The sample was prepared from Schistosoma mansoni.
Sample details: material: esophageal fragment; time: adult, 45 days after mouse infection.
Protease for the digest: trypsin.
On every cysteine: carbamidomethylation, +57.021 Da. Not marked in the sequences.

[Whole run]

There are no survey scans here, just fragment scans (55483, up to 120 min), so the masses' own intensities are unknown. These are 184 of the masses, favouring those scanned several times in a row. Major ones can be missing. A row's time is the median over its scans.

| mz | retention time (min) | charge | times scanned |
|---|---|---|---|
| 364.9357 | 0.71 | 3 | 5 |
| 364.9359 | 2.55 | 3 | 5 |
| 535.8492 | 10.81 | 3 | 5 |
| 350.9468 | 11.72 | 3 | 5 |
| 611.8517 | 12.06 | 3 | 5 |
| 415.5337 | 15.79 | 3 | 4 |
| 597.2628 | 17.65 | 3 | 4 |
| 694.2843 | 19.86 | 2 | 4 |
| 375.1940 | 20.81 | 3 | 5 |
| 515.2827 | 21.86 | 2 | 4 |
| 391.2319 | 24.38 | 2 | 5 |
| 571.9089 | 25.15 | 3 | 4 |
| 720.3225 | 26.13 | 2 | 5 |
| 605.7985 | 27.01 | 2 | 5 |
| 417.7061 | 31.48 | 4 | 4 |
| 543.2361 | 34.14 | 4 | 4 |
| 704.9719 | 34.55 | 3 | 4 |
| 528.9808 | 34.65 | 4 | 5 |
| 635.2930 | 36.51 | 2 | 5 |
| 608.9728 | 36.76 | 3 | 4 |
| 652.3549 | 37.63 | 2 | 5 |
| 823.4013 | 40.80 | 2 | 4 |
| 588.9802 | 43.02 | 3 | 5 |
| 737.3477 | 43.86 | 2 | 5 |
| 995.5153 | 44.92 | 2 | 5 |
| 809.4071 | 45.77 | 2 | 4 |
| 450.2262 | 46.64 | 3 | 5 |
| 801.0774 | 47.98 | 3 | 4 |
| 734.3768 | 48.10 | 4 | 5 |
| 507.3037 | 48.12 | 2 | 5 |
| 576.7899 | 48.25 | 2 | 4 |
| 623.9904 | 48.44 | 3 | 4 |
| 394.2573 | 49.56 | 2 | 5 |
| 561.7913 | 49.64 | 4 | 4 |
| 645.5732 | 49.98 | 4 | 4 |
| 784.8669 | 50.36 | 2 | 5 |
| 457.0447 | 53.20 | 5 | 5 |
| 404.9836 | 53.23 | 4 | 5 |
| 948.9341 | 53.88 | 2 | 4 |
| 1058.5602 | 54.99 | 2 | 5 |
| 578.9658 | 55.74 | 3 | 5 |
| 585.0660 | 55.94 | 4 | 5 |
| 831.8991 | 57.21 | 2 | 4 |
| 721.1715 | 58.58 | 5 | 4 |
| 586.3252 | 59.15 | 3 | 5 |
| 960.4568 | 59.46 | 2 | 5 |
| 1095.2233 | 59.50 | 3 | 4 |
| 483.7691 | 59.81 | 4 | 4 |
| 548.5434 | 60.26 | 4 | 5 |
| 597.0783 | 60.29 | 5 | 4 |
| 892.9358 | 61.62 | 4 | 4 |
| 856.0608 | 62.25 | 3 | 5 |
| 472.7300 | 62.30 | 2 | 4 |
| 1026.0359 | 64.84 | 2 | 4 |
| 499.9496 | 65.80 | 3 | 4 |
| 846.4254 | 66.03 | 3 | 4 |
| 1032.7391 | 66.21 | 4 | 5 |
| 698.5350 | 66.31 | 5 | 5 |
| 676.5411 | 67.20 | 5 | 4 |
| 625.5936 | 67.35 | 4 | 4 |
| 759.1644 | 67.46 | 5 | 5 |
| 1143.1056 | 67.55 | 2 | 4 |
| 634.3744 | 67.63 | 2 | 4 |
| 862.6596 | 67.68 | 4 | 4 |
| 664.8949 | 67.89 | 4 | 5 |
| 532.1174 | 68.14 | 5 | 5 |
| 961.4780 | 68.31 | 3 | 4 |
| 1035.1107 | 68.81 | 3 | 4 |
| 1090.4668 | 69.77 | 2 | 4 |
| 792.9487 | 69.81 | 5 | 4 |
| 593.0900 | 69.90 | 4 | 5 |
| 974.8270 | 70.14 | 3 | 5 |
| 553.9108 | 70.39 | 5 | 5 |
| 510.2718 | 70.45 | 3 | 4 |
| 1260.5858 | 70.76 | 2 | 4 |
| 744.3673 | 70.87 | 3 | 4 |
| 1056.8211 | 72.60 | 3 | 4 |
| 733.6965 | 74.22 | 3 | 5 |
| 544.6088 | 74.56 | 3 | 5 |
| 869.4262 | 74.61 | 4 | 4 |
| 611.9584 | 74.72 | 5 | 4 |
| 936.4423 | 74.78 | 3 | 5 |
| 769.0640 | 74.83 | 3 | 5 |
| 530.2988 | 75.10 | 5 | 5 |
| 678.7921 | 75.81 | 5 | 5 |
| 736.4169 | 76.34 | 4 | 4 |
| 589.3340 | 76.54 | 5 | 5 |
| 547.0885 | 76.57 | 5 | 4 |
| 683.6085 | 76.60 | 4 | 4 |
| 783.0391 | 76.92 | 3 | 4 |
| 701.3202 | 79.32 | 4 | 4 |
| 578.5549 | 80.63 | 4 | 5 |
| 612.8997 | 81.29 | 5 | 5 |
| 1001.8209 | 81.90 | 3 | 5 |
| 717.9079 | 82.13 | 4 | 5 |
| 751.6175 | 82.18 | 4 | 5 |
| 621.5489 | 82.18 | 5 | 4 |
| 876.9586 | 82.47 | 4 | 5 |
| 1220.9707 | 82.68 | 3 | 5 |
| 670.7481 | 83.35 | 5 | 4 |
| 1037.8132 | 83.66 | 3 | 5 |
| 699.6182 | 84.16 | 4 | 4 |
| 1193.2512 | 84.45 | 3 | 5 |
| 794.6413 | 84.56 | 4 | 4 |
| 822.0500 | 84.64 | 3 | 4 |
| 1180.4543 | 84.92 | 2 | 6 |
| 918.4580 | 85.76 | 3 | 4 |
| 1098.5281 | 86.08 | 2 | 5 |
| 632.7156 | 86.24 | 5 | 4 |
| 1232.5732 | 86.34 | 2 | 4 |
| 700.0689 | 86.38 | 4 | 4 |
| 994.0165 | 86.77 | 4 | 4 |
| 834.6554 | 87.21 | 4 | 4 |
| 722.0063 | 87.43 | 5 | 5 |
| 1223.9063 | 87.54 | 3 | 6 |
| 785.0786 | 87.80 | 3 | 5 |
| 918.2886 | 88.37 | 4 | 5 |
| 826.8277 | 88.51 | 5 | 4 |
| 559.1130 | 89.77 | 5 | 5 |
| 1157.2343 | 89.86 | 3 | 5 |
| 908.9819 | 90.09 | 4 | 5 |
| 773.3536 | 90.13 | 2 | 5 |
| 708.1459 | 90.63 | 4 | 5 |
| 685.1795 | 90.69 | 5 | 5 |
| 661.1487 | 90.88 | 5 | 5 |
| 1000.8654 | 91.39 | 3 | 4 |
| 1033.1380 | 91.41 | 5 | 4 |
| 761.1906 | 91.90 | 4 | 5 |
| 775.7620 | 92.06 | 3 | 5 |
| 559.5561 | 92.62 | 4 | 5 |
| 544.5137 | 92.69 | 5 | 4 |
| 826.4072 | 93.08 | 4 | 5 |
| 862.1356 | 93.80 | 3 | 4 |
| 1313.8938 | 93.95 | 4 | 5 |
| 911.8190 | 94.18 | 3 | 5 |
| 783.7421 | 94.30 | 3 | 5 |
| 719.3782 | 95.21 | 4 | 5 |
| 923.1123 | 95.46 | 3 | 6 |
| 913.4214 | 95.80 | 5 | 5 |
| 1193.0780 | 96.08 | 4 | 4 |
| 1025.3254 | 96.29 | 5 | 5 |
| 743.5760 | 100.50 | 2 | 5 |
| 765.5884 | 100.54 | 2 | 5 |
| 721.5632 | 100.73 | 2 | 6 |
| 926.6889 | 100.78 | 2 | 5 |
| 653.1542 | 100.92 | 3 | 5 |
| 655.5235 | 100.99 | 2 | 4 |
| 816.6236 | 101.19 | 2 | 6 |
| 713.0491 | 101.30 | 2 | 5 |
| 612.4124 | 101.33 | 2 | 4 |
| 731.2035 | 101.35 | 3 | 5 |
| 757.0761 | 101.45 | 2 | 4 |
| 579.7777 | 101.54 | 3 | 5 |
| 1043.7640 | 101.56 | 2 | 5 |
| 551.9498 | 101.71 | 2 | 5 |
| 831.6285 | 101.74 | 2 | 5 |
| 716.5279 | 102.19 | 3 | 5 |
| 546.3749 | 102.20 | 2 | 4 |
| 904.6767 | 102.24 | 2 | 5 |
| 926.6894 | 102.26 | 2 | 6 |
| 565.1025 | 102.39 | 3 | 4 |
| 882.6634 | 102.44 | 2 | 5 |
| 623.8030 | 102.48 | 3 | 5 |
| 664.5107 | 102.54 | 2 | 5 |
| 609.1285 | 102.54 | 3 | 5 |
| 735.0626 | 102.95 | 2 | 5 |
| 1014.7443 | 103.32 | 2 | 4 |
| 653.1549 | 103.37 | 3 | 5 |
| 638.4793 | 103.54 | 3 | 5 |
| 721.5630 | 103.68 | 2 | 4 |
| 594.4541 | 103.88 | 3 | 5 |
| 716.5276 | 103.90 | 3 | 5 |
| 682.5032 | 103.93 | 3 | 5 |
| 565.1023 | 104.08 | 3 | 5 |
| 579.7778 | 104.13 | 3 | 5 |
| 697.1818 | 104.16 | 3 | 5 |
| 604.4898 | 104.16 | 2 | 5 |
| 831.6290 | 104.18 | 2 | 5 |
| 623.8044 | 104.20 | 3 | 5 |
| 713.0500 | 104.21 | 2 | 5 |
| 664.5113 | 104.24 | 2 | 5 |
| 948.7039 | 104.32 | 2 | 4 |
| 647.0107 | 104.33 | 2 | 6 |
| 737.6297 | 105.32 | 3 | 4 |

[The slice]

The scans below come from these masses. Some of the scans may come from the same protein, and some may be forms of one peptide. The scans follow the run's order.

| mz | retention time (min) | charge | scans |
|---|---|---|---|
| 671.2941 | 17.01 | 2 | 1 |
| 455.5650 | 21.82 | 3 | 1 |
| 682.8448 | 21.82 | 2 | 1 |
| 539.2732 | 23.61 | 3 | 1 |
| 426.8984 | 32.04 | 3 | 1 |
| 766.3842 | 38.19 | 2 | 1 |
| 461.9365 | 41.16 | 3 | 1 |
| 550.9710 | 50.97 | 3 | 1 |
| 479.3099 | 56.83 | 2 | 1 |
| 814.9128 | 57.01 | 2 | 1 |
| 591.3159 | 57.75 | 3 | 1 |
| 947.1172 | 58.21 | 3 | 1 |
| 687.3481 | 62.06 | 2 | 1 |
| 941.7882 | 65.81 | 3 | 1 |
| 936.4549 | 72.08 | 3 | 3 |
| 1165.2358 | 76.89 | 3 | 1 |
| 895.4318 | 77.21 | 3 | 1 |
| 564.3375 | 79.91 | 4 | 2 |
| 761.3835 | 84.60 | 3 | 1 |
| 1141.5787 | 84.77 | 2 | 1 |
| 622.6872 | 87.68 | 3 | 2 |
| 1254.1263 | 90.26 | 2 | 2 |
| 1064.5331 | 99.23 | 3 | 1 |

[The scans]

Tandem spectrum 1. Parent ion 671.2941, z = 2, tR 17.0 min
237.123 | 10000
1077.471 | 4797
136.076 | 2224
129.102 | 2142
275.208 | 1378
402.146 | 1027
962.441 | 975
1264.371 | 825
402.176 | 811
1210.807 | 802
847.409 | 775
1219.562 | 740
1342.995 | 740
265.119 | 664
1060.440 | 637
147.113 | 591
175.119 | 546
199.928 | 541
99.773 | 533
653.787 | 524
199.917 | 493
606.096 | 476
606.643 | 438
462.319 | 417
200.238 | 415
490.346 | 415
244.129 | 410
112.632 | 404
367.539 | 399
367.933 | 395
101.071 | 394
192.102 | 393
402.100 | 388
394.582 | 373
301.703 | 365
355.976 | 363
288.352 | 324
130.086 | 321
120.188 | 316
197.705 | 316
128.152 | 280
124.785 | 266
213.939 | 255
Leading candidate: TYDDDENVDKK, probability 99%
Ion assignments:
237.123	a2
1077.471	y9
136.076	immonium Y
129.102	y1-H2O
275.208	y2
962.441	y8
847.409	y7
265.119	b2
1060.440	y9-NH3
147.113	y1
244.129	DK internal
130.086	y1-NH3

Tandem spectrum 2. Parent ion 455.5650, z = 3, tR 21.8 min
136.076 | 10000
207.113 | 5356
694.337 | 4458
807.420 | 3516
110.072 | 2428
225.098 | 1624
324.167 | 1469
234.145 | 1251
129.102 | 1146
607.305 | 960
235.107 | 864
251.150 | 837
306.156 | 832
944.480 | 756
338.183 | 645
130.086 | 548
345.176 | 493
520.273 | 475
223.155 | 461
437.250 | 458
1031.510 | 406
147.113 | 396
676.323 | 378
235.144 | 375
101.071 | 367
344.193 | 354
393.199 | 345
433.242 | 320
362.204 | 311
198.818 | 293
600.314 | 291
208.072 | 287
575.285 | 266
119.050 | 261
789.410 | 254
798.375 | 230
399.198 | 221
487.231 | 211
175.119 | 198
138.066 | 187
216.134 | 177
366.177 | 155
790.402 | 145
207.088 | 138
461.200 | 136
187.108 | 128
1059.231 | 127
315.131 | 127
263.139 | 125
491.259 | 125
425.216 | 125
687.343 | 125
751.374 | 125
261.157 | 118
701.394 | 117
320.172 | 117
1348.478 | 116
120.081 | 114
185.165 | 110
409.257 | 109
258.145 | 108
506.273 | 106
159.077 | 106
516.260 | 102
Leading candidate: AYVSHLSSSAQSK, probability 99%
Ion assignments:
136.076	immonium Y
207.113	a2
694.337	y7
807.420	y8
110.072	immonium H
225.098	SH internal
324.167	VSH internal
234.145	y2
129.102	y1-H2O
607.305	y6
235.107	b2
251.150	HL internal
306.156	VSH-H2O internal
944.480	y9
338.183	SHL internal
130.086	y1-NH3
345.176	y3-NH3
520.273	y5
223.155	HL-CO internal
437.250	VSHL internal
1031.510	y10
147.113	y1
676.323	y7-H2O
235.144	YV-CO internal
101.071	immonium Q
344.193	y3-H2O
433.242	y4
362.204	y3
789.410	y8-H2O
487.231	YVSH internal
216.134	y2-H2O
790.402	y8-NH3
207.088	SH-H2O internal
187.108	VS internal
263.139	YV internal
425.216	SHLS internal
320.172	SHL-H2O internal
159.077	SA internal
516.260	y10^2

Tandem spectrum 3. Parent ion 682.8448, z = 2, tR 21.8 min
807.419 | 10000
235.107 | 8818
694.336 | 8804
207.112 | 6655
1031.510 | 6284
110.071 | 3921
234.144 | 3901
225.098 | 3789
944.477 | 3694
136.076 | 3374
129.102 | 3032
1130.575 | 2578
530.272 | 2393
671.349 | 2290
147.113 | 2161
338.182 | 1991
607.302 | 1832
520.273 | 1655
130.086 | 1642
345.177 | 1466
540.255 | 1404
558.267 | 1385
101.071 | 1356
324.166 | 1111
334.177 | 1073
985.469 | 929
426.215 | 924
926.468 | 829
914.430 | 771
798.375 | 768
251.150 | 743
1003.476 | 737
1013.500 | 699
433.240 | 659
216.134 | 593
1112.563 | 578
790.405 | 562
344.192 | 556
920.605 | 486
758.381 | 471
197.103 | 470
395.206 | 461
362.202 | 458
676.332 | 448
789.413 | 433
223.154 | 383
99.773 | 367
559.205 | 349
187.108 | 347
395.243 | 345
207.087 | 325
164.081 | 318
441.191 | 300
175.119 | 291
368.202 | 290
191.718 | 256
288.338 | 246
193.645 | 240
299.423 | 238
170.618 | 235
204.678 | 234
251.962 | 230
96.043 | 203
The same neutral mass as scan 2, in a different charge state and at about the same time. Recurring here: that scan's y3, y4, y5, y6, y7, y8, y9 and y10.
Leading candidate: AYVSHLSSSAQSK, probability 99%
Ion assignments:
807.419	y8
235.107	b2
694.336	y7
207.112	a2
1031.510	y10
110.071	immonium H
234.144	y2
225.098	SH internal
944.477	y9
136.076	immonium Y
129.102	y1-H2O
1130.575	y11
530.272	a5
671.349	b6
147.113	y1
338.182	SHL internal
607.302	y6
520.273	y5
130.086	y1-NH3
345.177	y3-NH3
540.255	b5-H2O
558.267	b5
101.071	immonium Q
324.166	VSH internal
334.177	b3
985.469	b10-H2O
926.468	y9-H2O
914.430	b9-H2O
251.150	HL internal
1003.476	b10
1013.500	y10-H2O
433.240	y4
216.134	y2-H2O
1112.563	y11-H2O
344.192	y3-H2O
758.381	b7
197.103	SH-CO internal
395.206	y8-H2O^2
362.202	y3
789.413	y8-H2O
223.154	HL-CO internal
187.108	VS internal
207.087	SH-H2O internal

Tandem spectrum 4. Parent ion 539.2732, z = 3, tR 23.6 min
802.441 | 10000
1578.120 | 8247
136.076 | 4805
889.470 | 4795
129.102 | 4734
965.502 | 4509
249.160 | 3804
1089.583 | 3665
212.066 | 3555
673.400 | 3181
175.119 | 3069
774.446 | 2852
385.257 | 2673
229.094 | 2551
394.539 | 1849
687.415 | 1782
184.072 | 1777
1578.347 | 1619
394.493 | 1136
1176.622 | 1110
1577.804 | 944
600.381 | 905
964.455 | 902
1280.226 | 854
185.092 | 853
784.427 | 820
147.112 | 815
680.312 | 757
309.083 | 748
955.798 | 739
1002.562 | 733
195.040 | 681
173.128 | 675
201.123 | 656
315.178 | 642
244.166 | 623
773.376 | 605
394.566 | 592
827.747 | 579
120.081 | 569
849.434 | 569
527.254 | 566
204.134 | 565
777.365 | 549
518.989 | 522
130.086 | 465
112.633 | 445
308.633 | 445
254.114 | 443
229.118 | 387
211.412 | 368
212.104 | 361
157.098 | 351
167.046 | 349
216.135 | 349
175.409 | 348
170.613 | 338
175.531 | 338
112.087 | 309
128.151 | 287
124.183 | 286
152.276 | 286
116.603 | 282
Leading candidate: NNNPSSLDSSSKPIR, probability 99%
Ion assignments:
889.470	y8
1089.583	y10
212.066	b2-NH3
175.119	y1
774.446	y7
385.257	y3
229.094	b2
687.415	y6
1176.622	y11
600.381	y5
1002.562	y9
112.087	immonium R-NH3

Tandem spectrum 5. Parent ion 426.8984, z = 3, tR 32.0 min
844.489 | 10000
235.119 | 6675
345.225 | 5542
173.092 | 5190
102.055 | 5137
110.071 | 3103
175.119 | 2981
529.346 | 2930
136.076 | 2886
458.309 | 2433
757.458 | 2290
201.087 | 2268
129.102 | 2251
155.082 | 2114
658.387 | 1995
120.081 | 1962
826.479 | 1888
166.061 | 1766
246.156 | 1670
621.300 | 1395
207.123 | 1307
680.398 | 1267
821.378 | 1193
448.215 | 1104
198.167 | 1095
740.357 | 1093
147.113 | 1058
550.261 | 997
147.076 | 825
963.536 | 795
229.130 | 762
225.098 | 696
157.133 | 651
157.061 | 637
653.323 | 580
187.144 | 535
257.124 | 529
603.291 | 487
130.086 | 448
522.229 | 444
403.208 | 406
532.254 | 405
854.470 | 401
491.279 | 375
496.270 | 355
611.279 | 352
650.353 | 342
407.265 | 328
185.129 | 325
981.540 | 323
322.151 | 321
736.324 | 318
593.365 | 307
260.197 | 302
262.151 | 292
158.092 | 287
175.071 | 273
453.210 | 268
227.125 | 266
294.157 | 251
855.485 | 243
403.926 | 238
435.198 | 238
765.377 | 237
Leading candidate: AEPHSVEAIVAR, probability 99%
Ion assignments:
844.489	y8
235.119	PH internal
345.225	y3
173.092	a2
102.055	immonium E
110.071	immonium H
175.119	y1
529.346	y5
458.309	y4
757.458	y7
201.087	b2
658.387	y6
826.479	y8-H2O
246.156	y2
621.300	b6
207.123	PH-CO internal
821.378	b8
550.261	PHSVE internal
963.536	y9-H2O
229.130	y2-NH3
225.098	HS internal
157.133	AI-CO internal
603.291	b6-H2O
522.229	b5
491.279	y9^2
185.129	AI internal
981.540	y9
322.151	PHS internal
158.092	y1-NH3
453.210	HSVE internal
435.198	b4

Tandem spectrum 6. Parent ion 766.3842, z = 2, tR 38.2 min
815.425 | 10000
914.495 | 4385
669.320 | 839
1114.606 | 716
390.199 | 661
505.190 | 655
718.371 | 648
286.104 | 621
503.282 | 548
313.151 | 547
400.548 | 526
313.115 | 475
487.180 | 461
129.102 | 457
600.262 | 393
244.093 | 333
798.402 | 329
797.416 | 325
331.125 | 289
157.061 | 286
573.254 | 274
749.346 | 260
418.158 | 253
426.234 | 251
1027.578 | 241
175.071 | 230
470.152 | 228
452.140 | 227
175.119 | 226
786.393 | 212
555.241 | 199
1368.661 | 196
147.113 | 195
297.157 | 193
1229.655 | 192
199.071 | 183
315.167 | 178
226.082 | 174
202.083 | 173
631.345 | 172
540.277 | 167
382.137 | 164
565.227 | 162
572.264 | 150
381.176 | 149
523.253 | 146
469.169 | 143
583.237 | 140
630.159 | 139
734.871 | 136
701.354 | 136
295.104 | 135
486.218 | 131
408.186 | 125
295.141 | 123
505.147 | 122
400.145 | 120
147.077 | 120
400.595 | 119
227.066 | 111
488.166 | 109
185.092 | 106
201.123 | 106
Leading candidate: SSENSIVPSQLNEK, probability 99%
Ion assignments:
815.425	y7
914.495	y8
669.320	PSQLNE internal
1114.606	y10
390.199	y3
505.190	b5
718.371	y6
286.104	b3-H2O
503.282	y4
313.151	PSQ internal
313.115	SEN-H2O internal
487.180	b5-H2O
129.102	y1-H2O
600.262	b6-H2O
244.093	EN internal
798.402	y7-NH3
797.416	y7-H2O
331.125	SEN internal
157.061	b2-H2O
418.158	b4
426.234	PSQL internal
1027.578	y9
175.071	b2
147.113	y1
297.157	NSI-H2O internal
315.167	NSI internal
226.082	EN-H2O internal
202.083	NS internal
631.345	y5
540.277	PSQLN internal
701.354	y6-NH3
295.141	PSQ-H2O internal
400.145	b4-H2O
147.077	a2
488.166	b5-NH3
185.092	PS internal
201.123	SI internal

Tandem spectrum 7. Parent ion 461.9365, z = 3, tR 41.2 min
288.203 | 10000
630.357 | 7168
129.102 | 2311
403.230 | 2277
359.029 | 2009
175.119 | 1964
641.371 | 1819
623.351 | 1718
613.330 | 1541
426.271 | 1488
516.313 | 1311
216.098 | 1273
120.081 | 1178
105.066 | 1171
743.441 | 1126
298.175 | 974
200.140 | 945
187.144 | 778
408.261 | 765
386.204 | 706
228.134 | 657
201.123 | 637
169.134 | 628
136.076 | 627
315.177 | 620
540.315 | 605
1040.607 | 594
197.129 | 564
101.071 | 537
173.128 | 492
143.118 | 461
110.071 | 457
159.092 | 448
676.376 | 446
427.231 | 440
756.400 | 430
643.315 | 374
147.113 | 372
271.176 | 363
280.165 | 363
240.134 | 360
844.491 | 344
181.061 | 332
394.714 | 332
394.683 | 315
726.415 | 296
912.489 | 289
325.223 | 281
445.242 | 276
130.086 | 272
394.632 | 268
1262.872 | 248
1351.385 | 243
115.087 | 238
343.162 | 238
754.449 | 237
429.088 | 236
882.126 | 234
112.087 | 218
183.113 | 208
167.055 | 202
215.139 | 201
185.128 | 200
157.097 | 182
Leading candidate: SQKPVTINIDLR, probability 99%
Ion assignments:
288.203	y2
630.357	y5
403.230	y3
175.119	y1
623.351	b6-H2O
613.330	y5-NH3
426.271	KPVT internal
516.313	y4
216.098	b2
743.441	y6
298.175	PVT internal
200.140	IN-CO internal
187.144	TI-CO internal
386.204	y3-NH3
228.134	IN internal
201.123	VT internal
169.134	PV-CO internal
540.315	b5
1040.607	y9
197.129	PV internal
101.071	immonium Q
173.128	VT-CO internal
271.176	y2-NH3
280.165	PVT-H2O internal
844.491	y7
726.415	y6-NH3
325.223	KPV internal
343.162	NID internal
754.449	b7
112.087	immonium R-NH3
183.113	VT-H2O internal
215.139	TI internal

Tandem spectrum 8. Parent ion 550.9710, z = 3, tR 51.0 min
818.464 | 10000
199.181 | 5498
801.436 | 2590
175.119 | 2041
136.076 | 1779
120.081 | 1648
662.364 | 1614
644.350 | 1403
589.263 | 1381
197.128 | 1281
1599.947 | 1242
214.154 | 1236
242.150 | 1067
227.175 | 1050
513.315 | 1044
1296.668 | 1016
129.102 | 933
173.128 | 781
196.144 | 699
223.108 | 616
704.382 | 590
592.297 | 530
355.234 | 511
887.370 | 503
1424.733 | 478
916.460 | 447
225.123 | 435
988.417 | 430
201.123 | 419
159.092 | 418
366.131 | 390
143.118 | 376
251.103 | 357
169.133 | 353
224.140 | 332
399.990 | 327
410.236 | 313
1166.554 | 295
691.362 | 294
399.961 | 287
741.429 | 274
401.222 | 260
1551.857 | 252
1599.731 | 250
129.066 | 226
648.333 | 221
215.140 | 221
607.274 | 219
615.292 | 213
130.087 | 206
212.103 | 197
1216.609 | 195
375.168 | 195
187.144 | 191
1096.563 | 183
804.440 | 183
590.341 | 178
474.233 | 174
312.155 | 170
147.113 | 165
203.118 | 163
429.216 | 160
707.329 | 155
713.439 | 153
Leading candidate: LIQLSYDPNYLRR, probability 99%
Ion assignments:
818.464	y6
199.181	a2
801.436	y6-NH3
175.119	y1
136.076	immonium Y
644.350	PNYLR internal
214.154	IQ-CO internal
242.150	IQ internal
227.175	b2
1296.668	y10
173.128	LS-CO internal
223.108	SY-CO internal
704.382	y5-NH3
592.297	y9^2
355.234	b3
1424.733	y11
916.460	y7-NH3
201.123	LS internal
366.131	SYD internal
251.103	SY internal
1166.554	y9-NH3
401.222	y6-NH3^2
212.103	PN internal
375.168	PNY internal
1096.563	y8
590.341	y4-NH3

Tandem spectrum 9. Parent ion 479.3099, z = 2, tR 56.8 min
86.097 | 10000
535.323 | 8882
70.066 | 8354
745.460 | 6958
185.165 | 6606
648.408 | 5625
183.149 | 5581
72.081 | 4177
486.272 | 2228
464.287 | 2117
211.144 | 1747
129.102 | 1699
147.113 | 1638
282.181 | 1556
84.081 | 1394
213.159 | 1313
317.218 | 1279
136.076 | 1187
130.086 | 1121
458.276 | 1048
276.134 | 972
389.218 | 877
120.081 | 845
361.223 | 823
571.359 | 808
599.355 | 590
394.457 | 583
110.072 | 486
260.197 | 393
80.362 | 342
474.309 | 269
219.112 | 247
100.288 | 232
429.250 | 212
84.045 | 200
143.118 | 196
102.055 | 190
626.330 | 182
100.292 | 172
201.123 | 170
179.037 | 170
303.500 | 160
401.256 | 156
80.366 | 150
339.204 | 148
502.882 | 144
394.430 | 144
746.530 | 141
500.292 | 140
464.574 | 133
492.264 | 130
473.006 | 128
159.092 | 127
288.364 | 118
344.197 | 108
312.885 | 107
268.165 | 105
Leading candidate: LVPIAFGIK, probability 99%
Ion assignments:
86.097	immonium L/I
535.323	y5
70.066	immonium P
745.460	y7
185.165	a2
648.408	y6
183.149	PI-CO internal
72.081	immonium V
486.272	PIAFG internal
464.287	y4
211.144	PI internal
129.102	y1-H2O
147.113	y1
282.181	PIA internal
84.081	immonium K-NH3
213.159	b2
317.218	y3
130.086	y1-NH3
276.134	AFG internal
389.218	IAFG internal
120.081	immonium F
599.355	PIAFGI internal
260.197	y2
219.112	AF internal
429.250	PIAF internal
268.165	y5^2

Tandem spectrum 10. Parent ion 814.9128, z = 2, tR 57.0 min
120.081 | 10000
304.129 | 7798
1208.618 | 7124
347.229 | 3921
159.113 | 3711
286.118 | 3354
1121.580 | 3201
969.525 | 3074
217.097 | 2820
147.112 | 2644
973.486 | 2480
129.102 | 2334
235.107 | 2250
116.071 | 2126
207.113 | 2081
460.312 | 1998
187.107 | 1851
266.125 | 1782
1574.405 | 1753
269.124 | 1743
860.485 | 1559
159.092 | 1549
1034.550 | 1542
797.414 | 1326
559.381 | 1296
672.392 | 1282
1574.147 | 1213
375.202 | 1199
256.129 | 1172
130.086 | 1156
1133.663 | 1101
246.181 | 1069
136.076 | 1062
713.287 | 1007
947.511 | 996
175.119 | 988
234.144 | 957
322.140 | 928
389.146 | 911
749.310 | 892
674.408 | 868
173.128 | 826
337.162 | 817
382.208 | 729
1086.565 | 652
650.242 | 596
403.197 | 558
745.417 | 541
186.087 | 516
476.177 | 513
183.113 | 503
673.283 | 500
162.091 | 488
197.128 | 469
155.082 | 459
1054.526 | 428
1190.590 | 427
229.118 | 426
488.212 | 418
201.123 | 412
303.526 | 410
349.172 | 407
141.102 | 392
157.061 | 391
Leading candidate: FSSVSSSSWDVITVK, probability 99%
Ion assignments:
120.081	immonium F
304.129	b3-H2O
1208.618	y11
347.229	y3
159.113	SV-CO internal
1121.580	y10
217.097	b2-H2O
147.112	y1
129.102	y1-H2O
235.107	b2
207.113	a2
460.312	y4
187.107	SV internal
860.485	y7
159.092	immonium W
1034.550	y9
559.381	y5
130.086	y1-NH3
246.181	y2
947.511	y8
322.140	b3
389.146	SWD internal
674.408	y6
173.128	TV-CO internal
403.197	b4-H2O
476.177	SSWD internal
183.113	TV-H2O internal
488.212	SWDV internal
201.123	TV internal

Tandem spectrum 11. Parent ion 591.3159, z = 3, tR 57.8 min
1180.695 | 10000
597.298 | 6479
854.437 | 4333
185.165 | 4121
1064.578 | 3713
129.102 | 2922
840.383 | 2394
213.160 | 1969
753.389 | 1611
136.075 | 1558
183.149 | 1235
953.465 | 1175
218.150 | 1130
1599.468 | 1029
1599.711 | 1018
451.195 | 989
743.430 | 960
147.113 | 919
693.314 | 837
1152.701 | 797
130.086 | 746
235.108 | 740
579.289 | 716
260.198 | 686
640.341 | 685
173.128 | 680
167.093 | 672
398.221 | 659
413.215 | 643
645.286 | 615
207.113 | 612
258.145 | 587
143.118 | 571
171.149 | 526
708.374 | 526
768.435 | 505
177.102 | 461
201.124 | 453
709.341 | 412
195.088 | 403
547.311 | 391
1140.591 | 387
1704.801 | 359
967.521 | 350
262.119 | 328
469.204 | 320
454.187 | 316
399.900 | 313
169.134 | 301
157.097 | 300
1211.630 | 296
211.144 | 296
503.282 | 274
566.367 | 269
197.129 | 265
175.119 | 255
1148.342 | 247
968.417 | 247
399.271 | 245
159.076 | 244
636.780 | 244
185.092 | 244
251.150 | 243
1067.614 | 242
Leading candidate: VLFSFNPITGVPSHEK, probability 99%
Ion assignments:
597.298	y5
854.437	y8
185.165	a2
1064.578	y10
129.102	y1-H2O
213.160	b2
753.389	y7
183.149	PI-CO internal
451.195	PSHE internal
147.113	y1
130.086	y1-NH3
235.108	FS internal
579.289	y5-H2O
413.215	y3
207.113	y3^2
258.145	y2-H2O
708.374	b6
967.521	y9
262.119	FN internal
169.134	VP-CO internal
157.097	GV internal
211.144	PI internal
197.129	VP internal
159.076	TG internal
185.092	PS internal

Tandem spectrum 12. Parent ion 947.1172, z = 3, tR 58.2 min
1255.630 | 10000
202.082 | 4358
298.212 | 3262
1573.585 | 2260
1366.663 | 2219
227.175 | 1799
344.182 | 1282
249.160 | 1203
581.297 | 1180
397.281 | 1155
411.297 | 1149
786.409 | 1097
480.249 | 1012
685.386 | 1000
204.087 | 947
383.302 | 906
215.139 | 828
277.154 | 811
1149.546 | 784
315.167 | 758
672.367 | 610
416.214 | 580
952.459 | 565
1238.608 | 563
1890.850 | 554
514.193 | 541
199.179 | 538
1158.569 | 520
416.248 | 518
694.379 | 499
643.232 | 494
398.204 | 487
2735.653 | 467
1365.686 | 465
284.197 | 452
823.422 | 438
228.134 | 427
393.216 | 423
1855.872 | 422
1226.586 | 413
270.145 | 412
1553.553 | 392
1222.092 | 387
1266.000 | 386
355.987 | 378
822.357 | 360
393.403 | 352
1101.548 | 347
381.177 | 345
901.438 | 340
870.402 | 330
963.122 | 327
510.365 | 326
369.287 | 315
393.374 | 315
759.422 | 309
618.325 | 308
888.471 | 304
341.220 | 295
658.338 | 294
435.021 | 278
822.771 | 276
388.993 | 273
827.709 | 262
Leading candidate: SNITLEVKPWDDEVNM(ox)EELTSM(ox)VK, probability 90%
Ion assignments:
202.082	b2
581.297	y5
480.249	y4
1149.546	y10-CH4SO
315.167	b3
416.214	b4
952.459	y8
1890.850	y16-CH4SO
416.248	y4-CH4SO
694.379	y6
398.204	b4-H2O
823.422	y7
393.216	y3
759.422	y7-CH4SO
888.471	y8-CH4SO
658.338	b6

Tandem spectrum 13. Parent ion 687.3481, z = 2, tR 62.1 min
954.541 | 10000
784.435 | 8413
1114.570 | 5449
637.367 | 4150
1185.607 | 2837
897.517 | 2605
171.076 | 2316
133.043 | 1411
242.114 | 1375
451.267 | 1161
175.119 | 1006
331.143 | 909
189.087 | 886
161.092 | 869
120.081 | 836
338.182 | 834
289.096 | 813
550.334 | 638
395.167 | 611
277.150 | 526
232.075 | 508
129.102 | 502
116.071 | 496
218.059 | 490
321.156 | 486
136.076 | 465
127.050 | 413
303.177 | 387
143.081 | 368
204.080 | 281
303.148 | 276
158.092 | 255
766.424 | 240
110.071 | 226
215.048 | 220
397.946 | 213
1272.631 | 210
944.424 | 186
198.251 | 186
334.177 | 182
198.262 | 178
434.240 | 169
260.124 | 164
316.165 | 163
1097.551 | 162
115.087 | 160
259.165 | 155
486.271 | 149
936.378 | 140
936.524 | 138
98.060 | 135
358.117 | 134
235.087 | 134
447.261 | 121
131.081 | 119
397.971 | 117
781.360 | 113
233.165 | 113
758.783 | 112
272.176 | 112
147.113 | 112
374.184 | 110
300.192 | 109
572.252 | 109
Leading candidate: TSACGLFSVIYR, probability 99%
Ion assignments:
954.541	y8
784.435	y6
1114.570	y9
637.367	y5
1185.607	y10
897.517	y7
171.076	b2-H2O
133.043	immonium C(cam)
242.114	b3-H2O
451.267	y3
175.119	y1
331.143	CGL internal
189.087	b2
161.092	a2
120.081	immonium F
338.182	y2
289.096	ACG internal
550.334	y4
232.075	AC internal
218.059	CG internal
321.156	y2-NH3
136.076	immonium Y
204.080	AC-CO internal
158.092	y1-NH3
766.424	y6-H2O
1272.631	y11
334.177	FSV internal
434.240	y3-NH3
260.124	b3
316.165	FSV-H2O internal
1097.551	y9-NH3
936.524	y8-H2O
447.261	LFSV internal
300.192	SVI internal
572.252	b6-H2O

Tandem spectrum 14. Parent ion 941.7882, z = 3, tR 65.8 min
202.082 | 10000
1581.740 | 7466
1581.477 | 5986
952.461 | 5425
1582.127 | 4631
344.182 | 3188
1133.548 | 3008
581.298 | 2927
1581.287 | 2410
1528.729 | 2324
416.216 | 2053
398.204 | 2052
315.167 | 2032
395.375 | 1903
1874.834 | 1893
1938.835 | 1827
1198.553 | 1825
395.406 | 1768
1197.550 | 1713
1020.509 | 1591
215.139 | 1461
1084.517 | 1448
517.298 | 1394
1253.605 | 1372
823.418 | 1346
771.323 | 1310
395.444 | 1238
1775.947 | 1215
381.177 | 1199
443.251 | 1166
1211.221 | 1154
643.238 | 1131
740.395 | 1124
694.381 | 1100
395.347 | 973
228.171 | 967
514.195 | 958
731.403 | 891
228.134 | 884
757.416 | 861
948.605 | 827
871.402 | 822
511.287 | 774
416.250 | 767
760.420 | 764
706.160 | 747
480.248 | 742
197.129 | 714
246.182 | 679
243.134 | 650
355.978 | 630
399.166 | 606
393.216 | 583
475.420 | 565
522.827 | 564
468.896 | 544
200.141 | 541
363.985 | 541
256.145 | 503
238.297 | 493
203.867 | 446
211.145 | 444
Against scan 12, the neutral mass is about 15.99 Da lighter. The peaks in common include scan 12's b3, b4, y3, y4, y5, y6, y7 and y8.
Leading candidate: SNITLEVKPWDDEVNMEELTSM(ox)VK, probability 99%
Ion assignments:
202.082	b2
952.461	y8
344.182	TLE internal
1133.548	y10-CH4SO
581.298	y5
416.216	b4
398.204	b4-H2O
315.167	b3
1938.835	y16
1198.553	y10 isotope
1197.550	y10
517.298	y5-CH4SO
823.418	y7
443.251	b8^2
643.238	PWDDE internal
740.395	b7-NH3
694.381	y6
228.171	y2-H2O
514.195	PWDD internal
757.416	b7
511.287	b5-H2O
416.250	y4-CH4SO
480.248	y4
246.182	y2
399.166	PWD internal
393.216	y3

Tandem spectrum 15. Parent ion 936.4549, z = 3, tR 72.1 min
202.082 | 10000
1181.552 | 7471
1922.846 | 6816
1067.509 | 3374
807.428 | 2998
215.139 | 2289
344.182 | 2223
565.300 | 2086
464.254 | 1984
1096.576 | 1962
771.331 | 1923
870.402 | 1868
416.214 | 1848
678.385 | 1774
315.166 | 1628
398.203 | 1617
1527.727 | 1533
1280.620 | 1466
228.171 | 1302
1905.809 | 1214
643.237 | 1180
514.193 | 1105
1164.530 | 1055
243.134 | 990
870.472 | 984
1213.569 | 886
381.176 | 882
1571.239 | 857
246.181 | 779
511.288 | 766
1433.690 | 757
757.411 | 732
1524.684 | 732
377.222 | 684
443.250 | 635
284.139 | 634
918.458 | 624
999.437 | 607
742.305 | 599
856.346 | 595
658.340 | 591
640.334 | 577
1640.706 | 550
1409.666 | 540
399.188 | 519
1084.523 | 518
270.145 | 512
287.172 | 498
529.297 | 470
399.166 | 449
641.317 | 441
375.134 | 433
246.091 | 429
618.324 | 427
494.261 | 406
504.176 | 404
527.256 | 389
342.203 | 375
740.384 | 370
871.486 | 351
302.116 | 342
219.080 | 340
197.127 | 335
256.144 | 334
Compared with scan 14, this peptide measures about 16.00 Da lighter. Shared peaks include scan 14's b2, b3, b4, b7 and y2. Moved by the same mass: scan 14's y3 to 377.222, y4 to 464.254, y5 to 565.300, y6 to 678.385, y7 to 807.428.
Leading candidate: SNITLEVKPWDDEVNMEELTSMVK, probability 99%
Ion assignments:
202.082	b2
1181.552	y10
1922.846	y16
1067.509	y9
807.428	y7
215.139	IT internal
344.182	TLE internal
565.300	y5
464.254	y4
416.214	b4
678.385	y6
315.166	b3
398.203	b4-H2O
1527.727	b13
1280.620	y11
228.171	y2-H2O
1905.809	y16-NH3
643.237	PWDDE internal
514.193	PWDD internal
1164.530	y10-NH3
243.134	LE internal
246.181	y2
511.288	b5-H2O
757.411	b7
1524.684	y13
377.222	y3
443.250	TLEV internal
284.139	PW internal
918.458	y8-H2O
742.305	PWDDEV internal
658.340	b6
640.334	b6-H2O
1409.666	y12
399.188	b4-NH3
287.172	a3
529.297	b5
399.166	PWD internal
641.317	b6-NH3
375.134	NME internal
246.091	NM internal
504.176	NMEE internal
342.203	LEV internal
740.384	b7-NH3
219.080	SM internal
197.127	IT-H2O internal
256.144	PW-CO internal

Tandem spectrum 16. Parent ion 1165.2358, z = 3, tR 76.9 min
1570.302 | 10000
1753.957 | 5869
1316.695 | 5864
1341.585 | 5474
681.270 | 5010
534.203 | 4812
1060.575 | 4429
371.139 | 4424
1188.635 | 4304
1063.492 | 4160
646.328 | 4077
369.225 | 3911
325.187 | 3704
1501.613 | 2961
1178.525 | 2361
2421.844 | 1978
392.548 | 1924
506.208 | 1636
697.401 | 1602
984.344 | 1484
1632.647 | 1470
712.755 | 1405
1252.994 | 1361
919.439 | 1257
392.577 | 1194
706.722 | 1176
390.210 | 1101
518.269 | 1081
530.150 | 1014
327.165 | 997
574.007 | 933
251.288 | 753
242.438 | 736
Leading candidate: ASDVDGFCSSTGENSLIPQVLQQSYILNTPPR, probability 60%
Ion assignments:
1753.957	y15
1316.695	y11
1060.575	y9
1188.635	y10
369.225	y3
325.187	PQV internal
697.401	y6

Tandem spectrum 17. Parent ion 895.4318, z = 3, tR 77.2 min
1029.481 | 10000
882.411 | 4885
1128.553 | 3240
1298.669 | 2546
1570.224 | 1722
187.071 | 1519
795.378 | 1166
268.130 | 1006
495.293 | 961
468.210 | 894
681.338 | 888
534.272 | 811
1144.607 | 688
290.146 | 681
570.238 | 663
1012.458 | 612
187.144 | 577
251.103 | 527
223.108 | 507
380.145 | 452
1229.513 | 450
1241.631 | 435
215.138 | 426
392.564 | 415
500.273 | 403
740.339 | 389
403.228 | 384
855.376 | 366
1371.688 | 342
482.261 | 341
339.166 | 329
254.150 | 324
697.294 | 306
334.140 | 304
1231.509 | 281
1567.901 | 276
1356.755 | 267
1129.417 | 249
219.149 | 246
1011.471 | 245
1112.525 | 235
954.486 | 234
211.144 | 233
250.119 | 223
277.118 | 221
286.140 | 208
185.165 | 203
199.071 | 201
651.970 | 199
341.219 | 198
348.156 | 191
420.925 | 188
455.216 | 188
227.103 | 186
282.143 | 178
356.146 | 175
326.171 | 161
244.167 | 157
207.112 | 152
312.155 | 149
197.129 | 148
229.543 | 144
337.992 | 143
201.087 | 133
Leading candidate: LTPSTPEEVDASSELVFSNFMIDR, probability 99%
Ion assignments:
1029.481	y8
882.411	y7
1128.553	y9
187.071	DA internal
795.378	y6
268.130	TPS-H2O internal
681.338	y5
534.272	y4
290.146	y2
570.238	PEEVD internal
1012.458	y8-NH3
187.144	a2
1241.631	y10
215.138	b2
500.273	b5
403.228	y3
482.261	b5-H2O
1011.471	y8-H2O
954.486	b9
286.140	TPS internal
455.216	PEEV internal
227.103	PE internal
356.146	PEE internal
197.129	b2-H2O

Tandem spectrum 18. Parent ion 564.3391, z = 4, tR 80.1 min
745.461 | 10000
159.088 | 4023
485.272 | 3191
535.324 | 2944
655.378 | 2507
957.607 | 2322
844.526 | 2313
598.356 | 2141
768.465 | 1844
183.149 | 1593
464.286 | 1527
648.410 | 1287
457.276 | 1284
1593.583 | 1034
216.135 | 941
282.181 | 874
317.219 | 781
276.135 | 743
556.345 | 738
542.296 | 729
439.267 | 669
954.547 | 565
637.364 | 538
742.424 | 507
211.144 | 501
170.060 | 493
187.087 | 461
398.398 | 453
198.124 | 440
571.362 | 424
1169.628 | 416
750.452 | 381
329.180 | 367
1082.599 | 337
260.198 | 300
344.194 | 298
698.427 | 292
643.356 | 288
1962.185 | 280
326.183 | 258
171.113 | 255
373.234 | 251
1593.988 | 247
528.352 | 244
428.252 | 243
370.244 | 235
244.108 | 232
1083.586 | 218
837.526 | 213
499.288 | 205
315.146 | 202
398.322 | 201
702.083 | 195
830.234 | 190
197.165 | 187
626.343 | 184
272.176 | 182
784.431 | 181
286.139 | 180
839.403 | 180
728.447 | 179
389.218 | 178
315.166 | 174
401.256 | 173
Compared with scan 9, this peptide measures about 1296.72 Da heavier. Shared peaks include that scan's y2, y3, y4, y5, y6 and y7.
Leading candidate: GIKADGLLWGASKLVPIAFGIK, probability 99%
Ion assignments:
745.461	y7
485.272	b5
535.324	y5
655.378	b7
957.607	y9
844.526	y8
768.465	b8
183.149	PI-CO internal
464.286	y4
648.410	y6
457.276	a5
216.135	SK internal
282.181	b3-NH3
317.219	y3
276.135	AFG internal
542.296	b6
954.547	b9
637.364	b7-H2O
211.144	PI internal
198.124	SK-H2O internal
1169.628	b12
750.452	b8-H2O
1082.599	b11
260.198	y2
344.194	GASK internal
171.113	b2
373.234	y7^2
428.252	IKAD internal
370.244	b4
244.108	WG internal
315.146	WGA internal
286.139	DGL internal
389.218	IAFG internal
315.166	KAD internal

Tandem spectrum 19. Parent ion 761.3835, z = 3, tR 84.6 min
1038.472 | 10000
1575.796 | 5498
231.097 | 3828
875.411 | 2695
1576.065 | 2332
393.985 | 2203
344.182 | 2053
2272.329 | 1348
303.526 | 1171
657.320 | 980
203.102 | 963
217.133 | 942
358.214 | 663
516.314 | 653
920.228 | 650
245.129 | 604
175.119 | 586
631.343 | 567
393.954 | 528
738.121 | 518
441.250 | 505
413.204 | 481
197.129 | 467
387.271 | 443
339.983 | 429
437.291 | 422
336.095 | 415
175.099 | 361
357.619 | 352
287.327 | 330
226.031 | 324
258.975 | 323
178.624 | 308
Leading candidate: TELIPFLTDTIYDEDEVLR, probability 90%
Ion assignments:
1038.472	y8
231.097	b2
875.411	y7
344.182	b3
203.102	a2
217.133	PF-CO internal
358.214	IPF internal
516.314	y4
245.129	PF internal
175.119	y1
631.343	y5
387.271	y3

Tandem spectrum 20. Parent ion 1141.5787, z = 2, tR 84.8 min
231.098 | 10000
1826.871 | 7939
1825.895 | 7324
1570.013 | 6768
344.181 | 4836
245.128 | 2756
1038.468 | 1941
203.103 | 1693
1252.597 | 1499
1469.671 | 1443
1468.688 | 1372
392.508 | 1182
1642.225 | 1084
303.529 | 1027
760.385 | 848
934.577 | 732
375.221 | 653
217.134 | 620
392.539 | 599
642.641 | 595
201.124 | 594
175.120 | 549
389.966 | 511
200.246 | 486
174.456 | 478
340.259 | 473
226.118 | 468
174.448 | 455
Same neutral mass as scan 19, in a different charge state and at about the same time. The peaks in common include that scan's b2, b3, y1 and y8.
Leading candidate: TELIPFLTDTIYDEDEVLR, probability 90%
Ion assignments:
231.098	b2
1825.895	y15
344.181	b3
245.128	PF internal
1038.468	y8
203.103	a2
1252.597	y10
1468.688	y12
760.385	y6
217.134	PF-CO internal
175.120	y1

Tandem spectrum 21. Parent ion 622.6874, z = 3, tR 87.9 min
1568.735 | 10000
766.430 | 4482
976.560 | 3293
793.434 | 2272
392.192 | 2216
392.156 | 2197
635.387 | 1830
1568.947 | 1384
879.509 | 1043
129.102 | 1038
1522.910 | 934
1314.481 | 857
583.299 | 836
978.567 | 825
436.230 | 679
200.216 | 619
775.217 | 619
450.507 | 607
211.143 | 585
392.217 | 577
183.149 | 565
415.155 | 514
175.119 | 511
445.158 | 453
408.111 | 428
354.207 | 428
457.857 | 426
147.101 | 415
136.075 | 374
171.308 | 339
Leading candidate: NLAHFPLPPIMSLLFR, probability 99%
Ion assignments:
766.430	y6
976.560	y8
793.434	b7
635.387	y5
879.509	y7
583.299	b5
436.230	b4
175.119	y1

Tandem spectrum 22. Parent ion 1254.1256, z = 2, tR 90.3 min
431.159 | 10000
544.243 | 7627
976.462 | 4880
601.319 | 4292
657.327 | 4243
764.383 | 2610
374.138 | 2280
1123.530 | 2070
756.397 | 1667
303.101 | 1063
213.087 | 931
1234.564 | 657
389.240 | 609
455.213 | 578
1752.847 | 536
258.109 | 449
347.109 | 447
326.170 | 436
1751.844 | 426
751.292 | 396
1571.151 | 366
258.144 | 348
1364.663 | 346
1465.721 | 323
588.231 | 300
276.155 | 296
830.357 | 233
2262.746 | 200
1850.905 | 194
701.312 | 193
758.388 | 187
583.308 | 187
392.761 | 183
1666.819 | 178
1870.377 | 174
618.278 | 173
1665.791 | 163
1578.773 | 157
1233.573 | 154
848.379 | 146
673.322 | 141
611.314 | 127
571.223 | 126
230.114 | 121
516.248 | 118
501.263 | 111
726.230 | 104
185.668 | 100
Leading candidate: (ac)-MEAGLLVSAQTLQFPDYPDIEK, probability 99%
Ion assignments:
431.159	b4
544.243	b5
976.462	y8
601.319	y5
657.327	b6
764.383	y6
374.138	b3
1123.530	y9
756.397	b7
303.101	b2
213.087	PD internal
1234.564	y10-NH3
389.240	y3
455.213	PDIE internal
1752.847	y15 isotope
258.109	EAG internal
326.170	PDI internal
1751.844	y15
258.144	y2-H2O
1364.663	y11
1465.721	y12
588.231	PDYPD internal
276.155	y2
1850.905	y16
701.312	PDYPDI internal
583.308	y5-H2O
1233.573	y10-H2O
230.114	QT internal
516.248	a5

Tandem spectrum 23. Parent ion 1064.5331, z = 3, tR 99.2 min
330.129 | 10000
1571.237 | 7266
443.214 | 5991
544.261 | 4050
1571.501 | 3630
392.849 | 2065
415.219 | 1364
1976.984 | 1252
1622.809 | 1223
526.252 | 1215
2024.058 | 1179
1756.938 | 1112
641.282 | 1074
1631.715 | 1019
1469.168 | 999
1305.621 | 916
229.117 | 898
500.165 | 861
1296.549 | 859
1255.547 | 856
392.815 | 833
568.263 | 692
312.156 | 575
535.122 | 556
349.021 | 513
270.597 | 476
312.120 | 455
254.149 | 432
Leading candidate: (ac)-TADLTDESLFPIAILIDELRNEEM(ox)QTR, probability 60%
Ion assignments:
330.129	b3
443.214	b4
544.261	b5
415.219	a4
526.252	b5-H2O
641.282	b6-H2O
229.117	DL internal
312.120	b3-H2O

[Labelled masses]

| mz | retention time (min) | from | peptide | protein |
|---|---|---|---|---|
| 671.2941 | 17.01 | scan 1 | TYDDDENVDKK | BCL domain-containing protein (A0A5K4EZG3) |
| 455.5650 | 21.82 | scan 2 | AYVSHLSSSAQSK | Putative elongation factor-1 beta,delta (A0A3Q0KBP0) |
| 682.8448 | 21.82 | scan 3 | AYVSHLSSSAQSK | Putative elongation factor-1 beta,delta (A0A3Q0KBP0) |
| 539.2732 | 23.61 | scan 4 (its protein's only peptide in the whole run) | NNNPSSLDSSSKPIR | Glypican (A0AA82MYK3) (rests on one peptide) |
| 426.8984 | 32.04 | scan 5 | AEPHSVEAIVAR | BCL domain-containing protein (A0A5K4EZG3) |
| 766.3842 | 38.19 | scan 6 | SSENSIVPSQLNEK | BCL domain-containing protein (A0A5K4EZG3) |
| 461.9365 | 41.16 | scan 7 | SQKPVTINIDLR | BCL domain-containing protein (A0A5K4EZG3) |
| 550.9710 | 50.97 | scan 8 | LIQLSYDPNYLRR | Serine/threonine protein phosphatase 2a regulatory subunit A, putative (G4LUR0) |
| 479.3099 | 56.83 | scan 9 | LVPIAFGIK | Putative elongation factor-1 beta,delta (A0A3Q0KBP0) |
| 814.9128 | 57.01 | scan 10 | FSSVSSSSWDVITVK | ER membrane protein complex subunit 1 (A0A3Q0KBM3) |
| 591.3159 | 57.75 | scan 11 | VLFSFNPITGVPSHEK | ER membrane protein complex subunit 1 (A0A3Q0KBM3) |
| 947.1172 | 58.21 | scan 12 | SNITLEVKPWDDEVNM(ox)EELTSM(ox)VK | Putative elongation factor-1 beta,delta (A0A3Q0KBP0) |
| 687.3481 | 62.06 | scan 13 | TSACGLFSVIYR | Serine/threonine protein phosphatase 2a regulatory subunit A, putative (G4LUR0) |
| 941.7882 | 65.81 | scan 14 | SNITLEVKPWDDEVNMEELTSM(ox)VK | Putative elongation factor-1 beta,delta (A0A3Q0KBP0) |
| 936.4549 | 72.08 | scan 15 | SNITLEVKPWDDEVNMEELTSMVK | Putative elongation factor-1 beta,delta (A0A3Q0KBP0) |
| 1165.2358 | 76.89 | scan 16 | ASDVDGFCSSTGENSLIPQVLQQSYILNTPPR (uncertain) | ER membrane protein complex subunit 1 (A0A3Q0KBM3), if the peptide is right |
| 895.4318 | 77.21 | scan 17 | LTPSTPEEVDASSELVFSNFMIDR | BCL domain-containing protein (A0A5K4EZG3) |
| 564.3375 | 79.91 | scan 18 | GIKADGLLWGASKLVPIAFGIK | Putative elongation factor-1 beta,delta (A0A3Q0KBP0) |
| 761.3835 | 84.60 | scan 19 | TELIPFLTDTIYDEDEVLR | Serine/threonine protein phosphatase 2a regulatory subunit A, putative (G4LUR0) |
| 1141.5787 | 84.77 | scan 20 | TELIPFLTDTIYDEDEVLR | Serine/threonine protein phosphatase 2a regulatory subunit A, putative (G4LUR0) |
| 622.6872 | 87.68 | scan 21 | NLAHFPLPPIMSLLFR | ER membrane protein complex subunit 1 (A0A3Q0KBM3) |
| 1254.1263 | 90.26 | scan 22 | (ac)-MEAGLLVSAQTLQFPDYPDIEK | Putative elongation factor-1 beta,delta (A0A3Q0KBP0) |
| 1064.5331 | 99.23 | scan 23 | (ac)-TADLTDESLFPIAILIDELRNEEM(ox)QTR (uncertain) | Serine/threonine protein phosphatase 2a regulatory subunit A, putative (G4LUR0), if the peptide is right |

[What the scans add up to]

- Scans 1, 5, 6, 7 and 17: 5 peptides of BCL domain-containing protein (A0A5K4EZG3). These scans cover residues 105-118, 458-469, 474-497, 546-557 and 669-679 of its 741 residues.
- Scans 2, 3, 9, 12, 14, 15, 18 and 22: 5 peptides of Putative elongation factor-1 beta,delta (A0A3Q0KBP0). These scans cover residues 1-35 and 154-199 of its 239 residues.
- Scans 8, 13, 19 and 20: 3 peptides of Serine/threonine protein phosphatase 2a regulatory subunit A, putative (G4LUR0). These scans cover residues 49-67, 145-156 and 487-499 of its 594 residues. Scan 23 may belong here too.
- Scans 10, 11 and 21: 3 peptides of ER membrane protein complex subunit 1 (A0A3Q0KBM3). These scans cover residues 271-285, 650-665 and 673-688 of its 1137 residues. Scan 16 may belong here too.